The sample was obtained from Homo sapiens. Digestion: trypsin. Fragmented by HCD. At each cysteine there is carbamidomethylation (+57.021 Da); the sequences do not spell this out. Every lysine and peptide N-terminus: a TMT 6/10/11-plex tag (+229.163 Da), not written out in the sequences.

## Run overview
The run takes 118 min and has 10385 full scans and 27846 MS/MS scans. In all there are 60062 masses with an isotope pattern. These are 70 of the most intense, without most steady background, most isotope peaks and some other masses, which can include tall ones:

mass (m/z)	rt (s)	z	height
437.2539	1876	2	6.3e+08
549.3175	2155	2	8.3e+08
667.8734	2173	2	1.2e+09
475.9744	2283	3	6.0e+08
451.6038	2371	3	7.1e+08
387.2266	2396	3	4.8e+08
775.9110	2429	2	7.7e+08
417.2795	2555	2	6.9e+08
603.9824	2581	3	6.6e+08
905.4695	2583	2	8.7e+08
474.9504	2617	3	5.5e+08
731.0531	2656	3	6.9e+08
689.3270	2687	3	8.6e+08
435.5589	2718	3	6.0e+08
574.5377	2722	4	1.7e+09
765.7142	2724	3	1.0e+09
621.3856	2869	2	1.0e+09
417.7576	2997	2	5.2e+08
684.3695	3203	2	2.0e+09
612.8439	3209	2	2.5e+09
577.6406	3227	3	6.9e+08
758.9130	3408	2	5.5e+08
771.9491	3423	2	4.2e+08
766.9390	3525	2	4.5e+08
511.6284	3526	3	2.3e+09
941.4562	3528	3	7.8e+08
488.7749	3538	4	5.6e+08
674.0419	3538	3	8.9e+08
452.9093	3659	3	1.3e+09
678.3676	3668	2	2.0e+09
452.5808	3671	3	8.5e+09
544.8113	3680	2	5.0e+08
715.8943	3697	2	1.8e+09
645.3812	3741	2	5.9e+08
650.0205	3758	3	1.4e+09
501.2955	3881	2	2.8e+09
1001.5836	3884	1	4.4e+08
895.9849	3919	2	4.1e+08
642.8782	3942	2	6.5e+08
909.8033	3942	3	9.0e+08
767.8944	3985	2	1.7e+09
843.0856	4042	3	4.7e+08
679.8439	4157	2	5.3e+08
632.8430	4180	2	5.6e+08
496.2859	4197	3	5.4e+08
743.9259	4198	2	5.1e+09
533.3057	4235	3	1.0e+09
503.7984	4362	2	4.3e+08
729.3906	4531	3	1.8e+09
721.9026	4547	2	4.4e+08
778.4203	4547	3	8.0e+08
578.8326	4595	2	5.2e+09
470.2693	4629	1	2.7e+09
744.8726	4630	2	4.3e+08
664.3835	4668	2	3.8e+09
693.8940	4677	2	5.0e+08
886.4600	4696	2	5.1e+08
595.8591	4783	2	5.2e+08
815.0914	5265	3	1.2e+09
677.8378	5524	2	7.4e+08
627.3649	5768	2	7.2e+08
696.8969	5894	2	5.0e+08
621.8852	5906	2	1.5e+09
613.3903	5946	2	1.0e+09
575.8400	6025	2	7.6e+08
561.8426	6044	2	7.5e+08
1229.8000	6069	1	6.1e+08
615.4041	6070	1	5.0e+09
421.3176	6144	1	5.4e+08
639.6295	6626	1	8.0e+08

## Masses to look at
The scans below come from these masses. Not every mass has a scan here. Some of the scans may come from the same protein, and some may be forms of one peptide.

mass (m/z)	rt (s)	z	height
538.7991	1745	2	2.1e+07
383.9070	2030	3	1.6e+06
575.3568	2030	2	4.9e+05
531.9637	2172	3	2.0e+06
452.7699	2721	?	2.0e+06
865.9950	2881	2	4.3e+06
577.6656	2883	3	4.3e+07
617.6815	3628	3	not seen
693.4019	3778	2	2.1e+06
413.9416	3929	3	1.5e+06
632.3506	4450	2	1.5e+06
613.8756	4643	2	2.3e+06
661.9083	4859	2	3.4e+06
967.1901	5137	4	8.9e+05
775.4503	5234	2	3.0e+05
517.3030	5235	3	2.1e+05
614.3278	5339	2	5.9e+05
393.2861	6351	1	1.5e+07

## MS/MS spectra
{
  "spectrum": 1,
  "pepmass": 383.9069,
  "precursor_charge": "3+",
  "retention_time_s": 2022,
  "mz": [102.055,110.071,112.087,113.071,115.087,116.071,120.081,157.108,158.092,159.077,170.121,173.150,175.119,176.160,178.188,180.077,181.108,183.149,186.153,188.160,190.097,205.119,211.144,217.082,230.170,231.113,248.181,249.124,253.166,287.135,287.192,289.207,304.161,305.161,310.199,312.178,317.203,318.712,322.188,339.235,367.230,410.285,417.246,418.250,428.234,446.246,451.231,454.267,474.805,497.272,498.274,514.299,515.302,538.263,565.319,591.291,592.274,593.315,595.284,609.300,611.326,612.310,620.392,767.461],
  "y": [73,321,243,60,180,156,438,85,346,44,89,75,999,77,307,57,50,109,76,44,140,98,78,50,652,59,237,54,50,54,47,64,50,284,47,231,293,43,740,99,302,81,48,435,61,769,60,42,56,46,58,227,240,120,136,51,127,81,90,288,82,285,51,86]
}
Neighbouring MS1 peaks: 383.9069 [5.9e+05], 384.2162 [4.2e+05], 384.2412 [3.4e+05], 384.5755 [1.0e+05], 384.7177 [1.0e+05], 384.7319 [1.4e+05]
Interpretation: HLRPLER (prob. 98%)
From: E3 ubiquitin-protein ligase TRIM47 (TRIM47, Q96LD4)
Interpreted peaks: imm(E) 102.055; imm(H) 110.071; imm(R-NH3) 112.087; y1-H2O 157.108; y1-NH3 158.092; y1 175.119; cleaved tag 230.170; y2-NH3 287.135; y2 304.161; b3-NH3^2+ 310.199; b3^2+ 318.712; a1 339.235; b1 367.230; y3 417.246; y4-NH3 497.272; y4 514.299

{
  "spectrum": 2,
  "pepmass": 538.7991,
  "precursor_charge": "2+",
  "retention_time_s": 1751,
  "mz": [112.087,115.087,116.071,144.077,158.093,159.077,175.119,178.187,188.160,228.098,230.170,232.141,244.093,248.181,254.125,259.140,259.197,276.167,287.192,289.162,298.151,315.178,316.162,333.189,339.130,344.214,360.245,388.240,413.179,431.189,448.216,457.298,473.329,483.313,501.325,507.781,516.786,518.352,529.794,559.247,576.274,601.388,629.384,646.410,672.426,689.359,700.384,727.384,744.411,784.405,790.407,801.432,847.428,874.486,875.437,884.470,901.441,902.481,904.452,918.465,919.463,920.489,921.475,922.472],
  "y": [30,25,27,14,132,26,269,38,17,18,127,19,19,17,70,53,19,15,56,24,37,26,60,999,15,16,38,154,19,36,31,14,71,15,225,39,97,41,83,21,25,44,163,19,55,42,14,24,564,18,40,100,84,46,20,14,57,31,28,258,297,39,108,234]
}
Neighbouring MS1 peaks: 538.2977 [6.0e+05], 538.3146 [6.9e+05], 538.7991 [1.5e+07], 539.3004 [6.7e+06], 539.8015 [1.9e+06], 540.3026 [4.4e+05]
Interpretation: GTLQDGTR (prob. 99%)
From: All-trans-retinol dehydrogenase [NAD(+)] ADH1B (ADH1B, P00325) (or a close relative)
Interpreted peaks: imm(R-NH3) 112.087; y1-NH3 158.093; internal-GT 159.077; y1 175.119; cleaved tag 230.170; internal-QD 244.093; y2-NH3 259.140; a1 259.197; y2 276.167; b1 287.192; y3-H2O 315.178; y3-NH3 316.162; y3 333.189; a2 360.245; b2 388.240; y4-NH3 431.189; y4 448.216; a3 473.329; b3-H2O 483.313; b3 501.325; p-H2O^2+ 529.794; y5-NH3 559.247; y5 576.274; a4 601.388; b4 629.384; y6 689.359; b5-NH3 727.384; b5 744.411; b6-NH3 784.405; y7 790.407; b6 801.432; a7 874.486; b7-H2O 884.470; b7 902.481

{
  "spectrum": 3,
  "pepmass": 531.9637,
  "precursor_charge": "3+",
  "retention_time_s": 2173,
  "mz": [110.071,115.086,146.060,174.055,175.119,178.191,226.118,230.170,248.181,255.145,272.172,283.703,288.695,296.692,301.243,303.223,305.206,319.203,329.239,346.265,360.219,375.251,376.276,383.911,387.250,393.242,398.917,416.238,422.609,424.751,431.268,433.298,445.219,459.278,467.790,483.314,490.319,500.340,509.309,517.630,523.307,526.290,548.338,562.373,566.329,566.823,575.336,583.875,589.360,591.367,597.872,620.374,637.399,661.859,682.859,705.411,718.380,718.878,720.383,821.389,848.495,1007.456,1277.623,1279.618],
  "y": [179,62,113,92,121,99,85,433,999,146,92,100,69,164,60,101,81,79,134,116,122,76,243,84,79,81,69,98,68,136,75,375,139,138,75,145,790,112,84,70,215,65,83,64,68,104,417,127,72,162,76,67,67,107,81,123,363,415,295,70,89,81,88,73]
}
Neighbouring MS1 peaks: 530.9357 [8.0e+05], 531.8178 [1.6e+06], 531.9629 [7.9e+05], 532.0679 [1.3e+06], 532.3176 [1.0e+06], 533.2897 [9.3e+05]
Interpretation: KGESGQSW(kyn)PR (prob. 40%)
From: Prostaglandin E synthase 3 (PTGES3, Q15185), if the peptide is right
Interpreted peaks: y1 175.119; cleaved tag 230.170; y2-NH3 255.145; y2 272.172; b3^2+ 387.250; y3-NH3 445.219; b5^2+ 459.278; b6^2+ 523.307; p-NH3^3+ 526.290; b7^2+ 566.823; b8^2+ 661.859; y7 821.389; y9 1007.456

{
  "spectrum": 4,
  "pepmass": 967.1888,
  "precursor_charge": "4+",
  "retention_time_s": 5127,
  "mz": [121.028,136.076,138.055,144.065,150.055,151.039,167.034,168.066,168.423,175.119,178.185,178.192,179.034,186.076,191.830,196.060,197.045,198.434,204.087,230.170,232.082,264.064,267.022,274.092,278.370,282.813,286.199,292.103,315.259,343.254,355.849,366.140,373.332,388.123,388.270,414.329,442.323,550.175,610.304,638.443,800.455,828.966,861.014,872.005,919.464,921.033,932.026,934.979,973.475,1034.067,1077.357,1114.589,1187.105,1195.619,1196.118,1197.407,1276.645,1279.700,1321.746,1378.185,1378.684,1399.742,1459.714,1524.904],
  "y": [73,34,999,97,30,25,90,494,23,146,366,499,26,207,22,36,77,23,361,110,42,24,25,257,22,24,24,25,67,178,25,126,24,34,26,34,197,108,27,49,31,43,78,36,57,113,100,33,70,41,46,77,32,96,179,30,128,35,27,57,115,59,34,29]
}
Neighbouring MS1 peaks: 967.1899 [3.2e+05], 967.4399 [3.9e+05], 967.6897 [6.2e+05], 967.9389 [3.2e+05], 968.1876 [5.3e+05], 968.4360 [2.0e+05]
Interpretation: unidentified

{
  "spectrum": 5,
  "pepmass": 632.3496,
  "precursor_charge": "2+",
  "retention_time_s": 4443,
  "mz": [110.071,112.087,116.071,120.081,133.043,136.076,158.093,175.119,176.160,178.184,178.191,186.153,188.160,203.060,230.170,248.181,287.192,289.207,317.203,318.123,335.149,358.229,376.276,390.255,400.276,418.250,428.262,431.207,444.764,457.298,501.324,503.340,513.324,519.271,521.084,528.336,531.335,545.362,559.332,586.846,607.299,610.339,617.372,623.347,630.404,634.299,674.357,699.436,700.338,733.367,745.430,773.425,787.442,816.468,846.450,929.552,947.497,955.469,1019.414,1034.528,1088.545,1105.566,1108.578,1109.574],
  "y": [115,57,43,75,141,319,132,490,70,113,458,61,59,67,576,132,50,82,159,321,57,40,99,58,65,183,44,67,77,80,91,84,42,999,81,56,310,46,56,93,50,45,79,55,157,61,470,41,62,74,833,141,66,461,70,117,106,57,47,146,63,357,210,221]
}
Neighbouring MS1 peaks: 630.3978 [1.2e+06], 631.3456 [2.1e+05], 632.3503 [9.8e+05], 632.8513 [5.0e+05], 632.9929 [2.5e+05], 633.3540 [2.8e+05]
Interpretation: STLVDALCR (prob. 99%)
From: Tripeptidyl-peptidase 2 (TPP2, P29144)
Interpreted peaks: imm(R-NH3) 112.087; imm(C(cam)) 133.043; y1-NH3 158.093; y1 175.119; cleaved tag 230.170; a1 289.207; b1 317.203; y2-NH3 318.123; y2 335.149; a2 390.255; b2 418.250; y3-NH3 431.207; a3 503.340; b3-H2O 513.324; y4 519.271; b3 531.335; p-H2O^2+ 623.347; b4 630.404; y5 634.299; y6 733.367; b5 745.430; b6 816.468; y7 846.450; b7 929.552; y8 947.497

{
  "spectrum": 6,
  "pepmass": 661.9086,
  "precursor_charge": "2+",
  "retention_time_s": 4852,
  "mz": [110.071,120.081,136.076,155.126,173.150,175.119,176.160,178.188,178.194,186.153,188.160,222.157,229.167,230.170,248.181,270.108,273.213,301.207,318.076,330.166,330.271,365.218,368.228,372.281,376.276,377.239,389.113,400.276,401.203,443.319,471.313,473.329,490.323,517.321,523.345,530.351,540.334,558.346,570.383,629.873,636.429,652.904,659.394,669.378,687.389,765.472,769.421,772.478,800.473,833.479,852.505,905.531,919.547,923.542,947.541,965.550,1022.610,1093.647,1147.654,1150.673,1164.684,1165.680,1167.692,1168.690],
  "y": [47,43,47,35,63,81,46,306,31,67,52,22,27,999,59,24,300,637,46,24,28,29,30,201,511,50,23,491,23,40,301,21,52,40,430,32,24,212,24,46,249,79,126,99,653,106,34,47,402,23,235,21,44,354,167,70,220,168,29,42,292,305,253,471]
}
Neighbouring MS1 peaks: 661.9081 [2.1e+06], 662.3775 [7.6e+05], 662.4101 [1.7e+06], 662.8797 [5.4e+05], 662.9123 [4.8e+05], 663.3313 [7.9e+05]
Interpretation: AVASEIFK (prob. 99%)
From: Unconventional myosin-Ic (MYO1C, O00159)
Interpreted peaks: imm(F) 120.081; cleaved tag 230.170; a1 273.213; b1 301.207; internal-SEI 330.166; a2 372.281; y1 376.276; b2 400.276; internal-ASEI 401.203; a3 443.319; b3 471.313; y2 523.345; a4 530.351; b4-H2O 540.334; b4 558.346; y3 636.429; p-H2O^2+ 652.904; a5 659.394; b5-H2O 669.378; b5 687.389; y4 765.472; a6 772.478; b6 800.473; y5 852.505; y6-H2O 905.531; a7 919.547; y6 923.542; b7 947.541; y7 1022.610

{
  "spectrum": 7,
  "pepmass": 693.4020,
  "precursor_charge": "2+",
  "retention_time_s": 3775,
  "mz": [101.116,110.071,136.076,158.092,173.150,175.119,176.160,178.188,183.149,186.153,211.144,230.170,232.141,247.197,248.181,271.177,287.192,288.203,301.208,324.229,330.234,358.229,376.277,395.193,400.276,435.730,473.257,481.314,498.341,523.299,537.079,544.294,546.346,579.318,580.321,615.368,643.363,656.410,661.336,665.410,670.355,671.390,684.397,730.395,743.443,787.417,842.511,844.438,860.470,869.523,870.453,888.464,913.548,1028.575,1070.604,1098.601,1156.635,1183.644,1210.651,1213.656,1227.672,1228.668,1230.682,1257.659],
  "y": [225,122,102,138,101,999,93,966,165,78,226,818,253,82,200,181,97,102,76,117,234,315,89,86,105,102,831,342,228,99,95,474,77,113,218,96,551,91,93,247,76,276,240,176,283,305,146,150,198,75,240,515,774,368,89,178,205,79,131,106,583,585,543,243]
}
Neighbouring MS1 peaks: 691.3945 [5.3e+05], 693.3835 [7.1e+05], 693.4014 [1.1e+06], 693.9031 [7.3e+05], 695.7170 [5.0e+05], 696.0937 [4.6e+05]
Interpretation: QDAVSGTPLLR (prob. 99%)
From: Piezo-type mechanosensitive ion channel component 1 (PIEZO1, Q92508)
Interpreted peaks: y1-NH3 158.092; y1 175.119; internal-PL-CO 183.149; internal-PL 211.144; cleaved tag 230.170; y2-NH3 271.177; y2 288.203; internal-PLL 324.229; a1 330.234; b1 358.229; b2 473.257; y4-NH3 481.314; y4 498.341; b3 544.294; a4 615.368; b4 643.363; y6 656.410; p-H2O^2+ 684.397; b5 730.395; y7 743.443; b6 787.417; y8 842.511; a7 860.470; b7-H2O 870.453; b7 888.464; y9 913.548; y10 1028.575; a9 1070.604; b9 1098.601

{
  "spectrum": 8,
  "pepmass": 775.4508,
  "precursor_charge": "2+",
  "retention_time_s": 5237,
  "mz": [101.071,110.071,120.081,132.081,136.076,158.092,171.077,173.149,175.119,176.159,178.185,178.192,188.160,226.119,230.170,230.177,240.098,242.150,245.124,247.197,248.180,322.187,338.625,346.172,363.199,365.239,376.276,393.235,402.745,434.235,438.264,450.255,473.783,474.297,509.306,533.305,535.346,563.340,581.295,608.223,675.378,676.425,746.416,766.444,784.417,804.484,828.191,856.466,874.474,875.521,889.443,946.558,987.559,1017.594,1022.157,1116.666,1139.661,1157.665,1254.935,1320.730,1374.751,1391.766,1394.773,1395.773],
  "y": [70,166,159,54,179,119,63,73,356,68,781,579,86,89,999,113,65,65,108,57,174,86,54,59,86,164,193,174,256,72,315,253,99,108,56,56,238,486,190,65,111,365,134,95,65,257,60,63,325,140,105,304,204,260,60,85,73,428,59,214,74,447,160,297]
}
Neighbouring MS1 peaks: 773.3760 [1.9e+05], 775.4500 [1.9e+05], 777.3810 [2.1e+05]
Interpretation: YGLIQAAAVATSR (prob. 99%)
From: Plexin-B1 (PLXNB1, O43157)
Interpreted peaks: imm(Q) 101.071; imm(Y) 136.076; y1-NH3 158.092; y1 175.119; cleaved tag 230.170; internal-IQ 242.150; y2-NH3 245.124; y3-NH3 346.172; y3 363.199; a1 365.239; b1 393.235; y4 434.235; b2 450.255; y5 533.305; a3 535.346; b3 563.340; y7 675.378; b4 676.425; y8 746.416; p-H2O^2+ 766.444; b5 804.484; y9-H2O 856.466; y9 874.474; b6 875.521; b7 946.558; y10 987.559; b8 1017.594; b9 1116.666; y12-H2O 1139.661; y12 1157.665

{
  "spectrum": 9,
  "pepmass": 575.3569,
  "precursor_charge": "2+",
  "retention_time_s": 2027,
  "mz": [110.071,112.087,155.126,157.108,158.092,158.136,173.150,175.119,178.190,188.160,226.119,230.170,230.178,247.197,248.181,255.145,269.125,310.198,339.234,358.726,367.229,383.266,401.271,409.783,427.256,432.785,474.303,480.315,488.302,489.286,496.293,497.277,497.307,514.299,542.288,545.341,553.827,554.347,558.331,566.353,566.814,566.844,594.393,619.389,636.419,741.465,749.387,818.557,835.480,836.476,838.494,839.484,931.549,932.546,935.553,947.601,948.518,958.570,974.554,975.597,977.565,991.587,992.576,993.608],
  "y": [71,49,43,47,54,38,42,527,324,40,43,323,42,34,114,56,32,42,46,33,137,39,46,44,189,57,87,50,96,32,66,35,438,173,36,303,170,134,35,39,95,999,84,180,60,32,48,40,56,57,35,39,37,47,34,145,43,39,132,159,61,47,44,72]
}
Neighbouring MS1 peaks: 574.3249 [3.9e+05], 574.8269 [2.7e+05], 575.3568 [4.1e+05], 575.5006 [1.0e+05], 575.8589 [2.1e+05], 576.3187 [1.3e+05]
Same neutral mass as scan 1, in a different charge state and at about the same time. Recurring here: scan 1's b1, y1 and y4.
Interpretation: HLRPLER (prob. 55%)
From: E3 ubiquitin-protein ligase TRIM47 (TRIM47, Q96LD4), if the peptide is right
Interpreted peaks: imm(H) 110.071; imm(R-NH3) 112.087; y1-H2O 157.108; y1-NH3 158.092; y1 175.119; cleaved tag 230.170; a1 339.234; b4-NH3^2+ 358.726; b1 367.229; b2 480.315; b6^2+ 488.302; y4-H2O 496.293; y4-NH3 497.277; y4 514.299; p-H2O^2+ 566.353; p-NH3^2+ 566.844; b3-NH3 619.389; b3 636.419; a6 947.601; b6-NH3 958.570; b6 975.597

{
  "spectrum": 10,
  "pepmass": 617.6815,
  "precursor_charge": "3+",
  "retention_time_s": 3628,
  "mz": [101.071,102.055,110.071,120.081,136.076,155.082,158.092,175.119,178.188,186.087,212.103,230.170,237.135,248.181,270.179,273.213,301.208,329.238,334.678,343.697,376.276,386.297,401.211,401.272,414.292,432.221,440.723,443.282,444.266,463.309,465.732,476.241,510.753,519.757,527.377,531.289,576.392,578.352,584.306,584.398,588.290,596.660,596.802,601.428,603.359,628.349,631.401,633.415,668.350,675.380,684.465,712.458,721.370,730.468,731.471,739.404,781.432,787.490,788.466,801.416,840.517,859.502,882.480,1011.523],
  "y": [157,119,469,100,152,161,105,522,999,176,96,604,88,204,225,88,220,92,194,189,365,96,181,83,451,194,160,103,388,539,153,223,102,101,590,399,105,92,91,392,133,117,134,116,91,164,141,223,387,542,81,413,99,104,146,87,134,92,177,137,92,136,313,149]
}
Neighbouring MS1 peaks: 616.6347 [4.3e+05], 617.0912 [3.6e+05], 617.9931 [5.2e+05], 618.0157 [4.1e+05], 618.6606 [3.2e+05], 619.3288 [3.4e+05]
Interpretation: AILGQQETLHVQER (prob. 99%)
From: Mitochondrial adenyl nucleotide antiporter SLC25A23 (SLC25A23, Q9BV35)
Interpreted peaks: imm(Q) 101.071; imm(E) 102.055; imm(H) 110.071; y1-NH3 158.092; y1 175.119; cleaved tag 230.170; a1 273.213; b1 301.208; y5^2+ 334.678; a2 386.297; b2 414.292; y3 432.221; b3 527.377; y4 531.289; b4 584.398; y5 668.350; a5 684.465; b5 712.458; y6 781.432; b6 840.517; y7 882.480; y8 1011.523

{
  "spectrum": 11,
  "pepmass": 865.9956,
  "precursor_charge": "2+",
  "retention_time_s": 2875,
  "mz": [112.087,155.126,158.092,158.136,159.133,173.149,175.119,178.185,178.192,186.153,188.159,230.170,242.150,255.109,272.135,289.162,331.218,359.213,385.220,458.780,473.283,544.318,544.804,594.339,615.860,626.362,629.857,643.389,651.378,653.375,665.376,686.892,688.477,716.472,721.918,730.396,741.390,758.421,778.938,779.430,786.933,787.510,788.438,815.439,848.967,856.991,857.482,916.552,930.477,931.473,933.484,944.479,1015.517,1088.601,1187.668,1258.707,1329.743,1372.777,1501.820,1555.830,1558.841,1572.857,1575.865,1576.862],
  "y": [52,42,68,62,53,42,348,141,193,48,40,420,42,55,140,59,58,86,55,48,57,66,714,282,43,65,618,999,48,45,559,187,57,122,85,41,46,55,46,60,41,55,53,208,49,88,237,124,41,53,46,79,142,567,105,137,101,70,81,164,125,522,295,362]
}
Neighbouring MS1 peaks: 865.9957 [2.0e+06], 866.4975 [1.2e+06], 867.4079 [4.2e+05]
Interpretation: EKAEGDVAALNR (prob. 99%)
From: Tropomyosin alpha-4 chain (TPM4, P67936)
Interpreted peaks: imm(R-NH3) 112.087; y1-NH3 158.092; y1 175.119; cleaved tag 230.170; internal-VAA 242.150; y2-NH3 272.135; y2 289.162; a1 331.218; b1 359.213; y3-NH3 385.220; y4 473.283; y5 544.318; b6^2+ 544.804; b7^2+ 594.339; y6-NH3 626.362; b8^2+ 629.857; y6 643.389; b9^2+ 665.376; y11^2+ 686.892; a2 688.477; b2 716.472; b10^2+ 721.918; y7-NH3 741.390; y7 758.421; b11^2+ 778.938; b3 787.510; y8 815.439; p-H2O^2+ 856.991; p-NH3^2+ 857.482; b4 916.552; y9 944.479; y10 1015.517; b6 1088.601; b7 1187.668; b8 1258.707; b9 1329.743; y11 1372.777

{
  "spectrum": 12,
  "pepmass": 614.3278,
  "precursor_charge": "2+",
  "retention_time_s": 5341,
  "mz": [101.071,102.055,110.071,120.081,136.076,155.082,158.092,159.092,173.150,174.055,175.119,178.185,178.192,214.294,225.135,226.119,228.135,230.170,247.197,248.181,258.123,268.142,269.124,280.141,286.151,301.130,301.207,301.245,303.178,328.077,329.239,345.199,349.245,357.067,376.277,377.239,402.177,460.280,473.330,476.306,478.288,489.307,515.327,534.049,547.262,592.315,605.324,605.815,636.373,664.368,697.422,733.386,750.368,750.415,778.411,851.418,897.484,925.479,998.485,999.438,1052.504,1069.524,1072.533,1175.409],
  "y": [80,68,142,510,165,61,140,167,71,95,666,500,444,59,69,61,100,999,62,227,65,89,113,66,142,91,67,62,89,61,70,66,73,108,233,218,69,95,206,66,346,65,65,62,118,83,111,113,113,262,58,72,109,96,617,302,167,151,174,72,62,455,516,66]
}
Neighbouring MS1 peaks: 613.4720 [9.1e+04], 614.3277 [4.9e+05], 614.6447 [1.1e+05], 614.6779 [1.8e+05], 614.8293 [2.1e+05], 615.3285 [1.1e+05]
Interpretation: FTWNFQR (prob. 99%)
From: Piezo-type mechanosensitive ion channel component 1 (PIEZO1, Q92508)
Interpreted peaks: imm(Q) 101.071; imm(F) 120.081; y1-NH3 158.092; imm(W) 159.092; y1 175.119; cleaved tag 230.170; y2-NH3 286.151; y2 303.178; a1 349.245; b1 377.239; internal-TWN 402.177; b2-H2O 460.280; b2 478.288; y4-NH3 547.262; p-H2O^2+ 605.324; p-NH3^2+ 605.815; a3 636.373; b3 664.368; y5 750.368; a4 750.415; b4 778.411; y6 851.418; a5 897.484; b5 925.479

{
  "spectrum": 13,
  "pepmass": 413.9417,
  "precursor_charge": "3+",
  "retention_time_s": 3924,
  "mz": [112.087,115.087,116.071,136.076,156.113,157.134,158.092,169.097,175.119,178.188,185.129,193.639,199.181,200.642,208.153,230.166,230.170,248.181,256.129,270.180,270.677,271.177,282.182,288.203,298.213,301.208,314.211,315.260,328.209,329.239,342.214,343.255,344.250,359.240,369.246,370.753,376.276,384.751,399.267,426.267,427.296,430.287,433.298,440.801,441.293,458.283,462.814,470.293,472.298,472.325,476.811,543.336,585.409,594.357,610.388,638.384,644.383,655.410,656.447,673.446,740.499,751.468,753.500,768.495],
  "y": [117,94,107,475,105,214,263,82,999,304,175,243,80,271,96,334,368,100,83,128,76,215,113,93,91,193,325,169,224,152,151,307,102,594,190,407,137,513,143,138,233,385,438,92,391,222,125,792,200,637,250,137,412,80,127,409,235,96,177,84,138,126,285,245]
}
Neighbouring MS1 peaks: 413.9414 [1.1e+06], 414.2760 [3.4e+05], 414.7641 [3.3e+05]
Interpretation: RTPALIALR (prob. 99%)
From: Aldo-keto reductase family 1 member C1 (AKR1C1, Q04828) (or a close relative)
Interpreted peaks: imm(R-NH3) 112.087; internal-AL-CO 157.134; y1-NH3 158.092; internal-PA 169.097; y1 175.119; internal-AL 185.129; b1^2+ 193.639; cleaved tag 230.170; y2-NH3 271.177; internal-PAL 282.182; y2 288.203; internal-ALI 298.213; b4^2+ 328.209; y3-NH3 342.214; y3 359.240; b5^2+ 384.751; b6^2+ 441.293; b2-NH3 470.293; y4 472.325; b7^2+ 476.811; y5 585.409; b4-NH3 638.384; b4 655.410; y6 656.447; a5 740.499; b5-NH3 751.468; y7 753.500; b5 768.495

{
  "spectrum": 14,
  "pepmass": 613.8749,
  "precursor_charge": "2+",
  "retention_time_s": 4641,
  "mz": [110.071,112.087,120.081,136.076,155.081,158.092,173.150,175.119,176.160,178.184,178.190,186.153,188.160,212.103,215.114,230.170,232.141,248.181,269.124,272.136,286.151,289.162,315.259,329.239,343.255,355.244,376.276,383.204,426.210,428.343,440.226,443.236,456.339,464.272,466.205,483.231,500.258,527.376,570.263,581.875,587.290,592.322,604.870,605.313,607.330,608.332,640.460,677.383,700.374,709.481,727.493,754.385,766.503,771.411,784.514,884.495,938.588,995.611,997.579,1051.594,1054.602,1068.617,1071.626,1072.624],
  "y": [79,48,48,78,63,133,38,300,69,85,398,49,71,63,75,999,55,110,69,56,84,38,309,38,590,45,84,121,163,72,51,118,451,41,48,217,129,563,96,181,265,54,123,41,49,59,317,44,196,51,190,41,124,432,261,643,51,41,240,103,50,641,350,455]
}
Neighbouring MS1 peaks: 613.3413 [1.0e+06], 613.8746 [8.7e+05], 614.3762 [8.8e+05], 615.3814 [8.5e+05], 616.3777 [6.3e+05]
Interpretation: LLALSGPGGGR (prob. 99%)
From: Pinin (PNN, Q9H307)
Interpreted peaks: imm(R-NH3) 112.087; internal-GP 155.081; y1-NH3 158.092; y1 175.119; internal-GPG 212.103; y2-NH3 215.114; cleaved tag 230.170; y2 232.141; internal-GPGG 269.124; y3-NH3 272.136; y3 289.162; a1 315.259; b1 343.255; y5-NH3 426.210; a2 428.343; y5 443.236; b2 456.339; y6-NH3 483.231; y6 500.258; b3 527.376; y7-NH3 570.263; y7 587.290; p-H2O^2+ 604.870; b4 640.460; y8 700.374; b5-H2O 709.481; b5 727.493; y9-NH3 754.385; b6-H2O 766.503; y9 771.411; b6 784.514; y10 884.495; b8 938.588; b9 995.611

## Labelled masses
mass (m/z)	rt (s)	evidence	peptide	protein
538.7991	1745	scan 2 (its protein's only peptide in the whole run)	GTLQDGTR	ADH1B (or a close relative) (rests on one peptide)
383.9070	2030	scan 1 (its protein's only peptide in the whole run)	HLRPLER	TRIM47 (rests on one peptide)
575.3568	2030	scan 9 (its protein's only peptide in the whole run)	HLRPLER (uncertain)	TRIM47, if the peptide is right (rests on one peptide)
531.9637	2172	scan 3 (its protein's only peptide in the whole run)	KGESGQSW(kyn)PR (only a guess)	PTGES3, if the peptide is right (rests on one peptide)
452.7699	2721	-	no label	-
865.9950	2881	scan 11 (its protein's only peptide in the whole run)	EKAEGDVAALNR	TPM4 (rests on one peptide)
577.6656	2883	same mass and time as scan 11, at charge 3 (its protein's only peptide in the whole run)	EKAEGDVAALNR	TPM4 (rests on one peptide)
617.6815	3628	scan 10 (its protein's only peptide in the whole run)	AILGQQETLHVQER	SLC25A23 (rests on one peptide)
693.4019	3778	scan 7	QDAVSGTPLLR	PIEZO1
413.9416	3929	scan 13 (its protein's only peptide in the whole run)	RTPALIALR	AKR1C1 (or a close relative) (rests on one peptide)
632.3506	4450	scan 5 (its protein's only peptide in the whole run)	STLVDALCR	TPP2 (rests on one peptide)
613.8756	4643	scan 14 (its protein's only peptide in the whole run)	LLALSGPGGGR	PNN (rests on one peptide)
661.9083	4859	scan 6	AVASEIFK	MYO1C
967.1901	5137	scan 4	no label	-
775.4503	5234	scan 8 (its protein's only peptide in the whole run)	YGLIQAAAVATSR	PLXNB1 (rests on one peptide)
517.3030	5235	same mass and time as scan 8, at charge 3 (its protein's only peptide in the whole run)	YGLIQAAAVATSR	PLXNB1 (rests on one peptide)
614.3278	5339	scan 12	FTWNFQR	PIEZO1
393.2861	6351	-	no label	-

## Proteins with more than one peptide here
- Scans 7 and 12: 2 peptides of Piezo-type mechanosensitive ion channel component 1 (PIEZO1, Q92508). These scans cover residues 728-738 and 2303-2309 of its 2521 residues.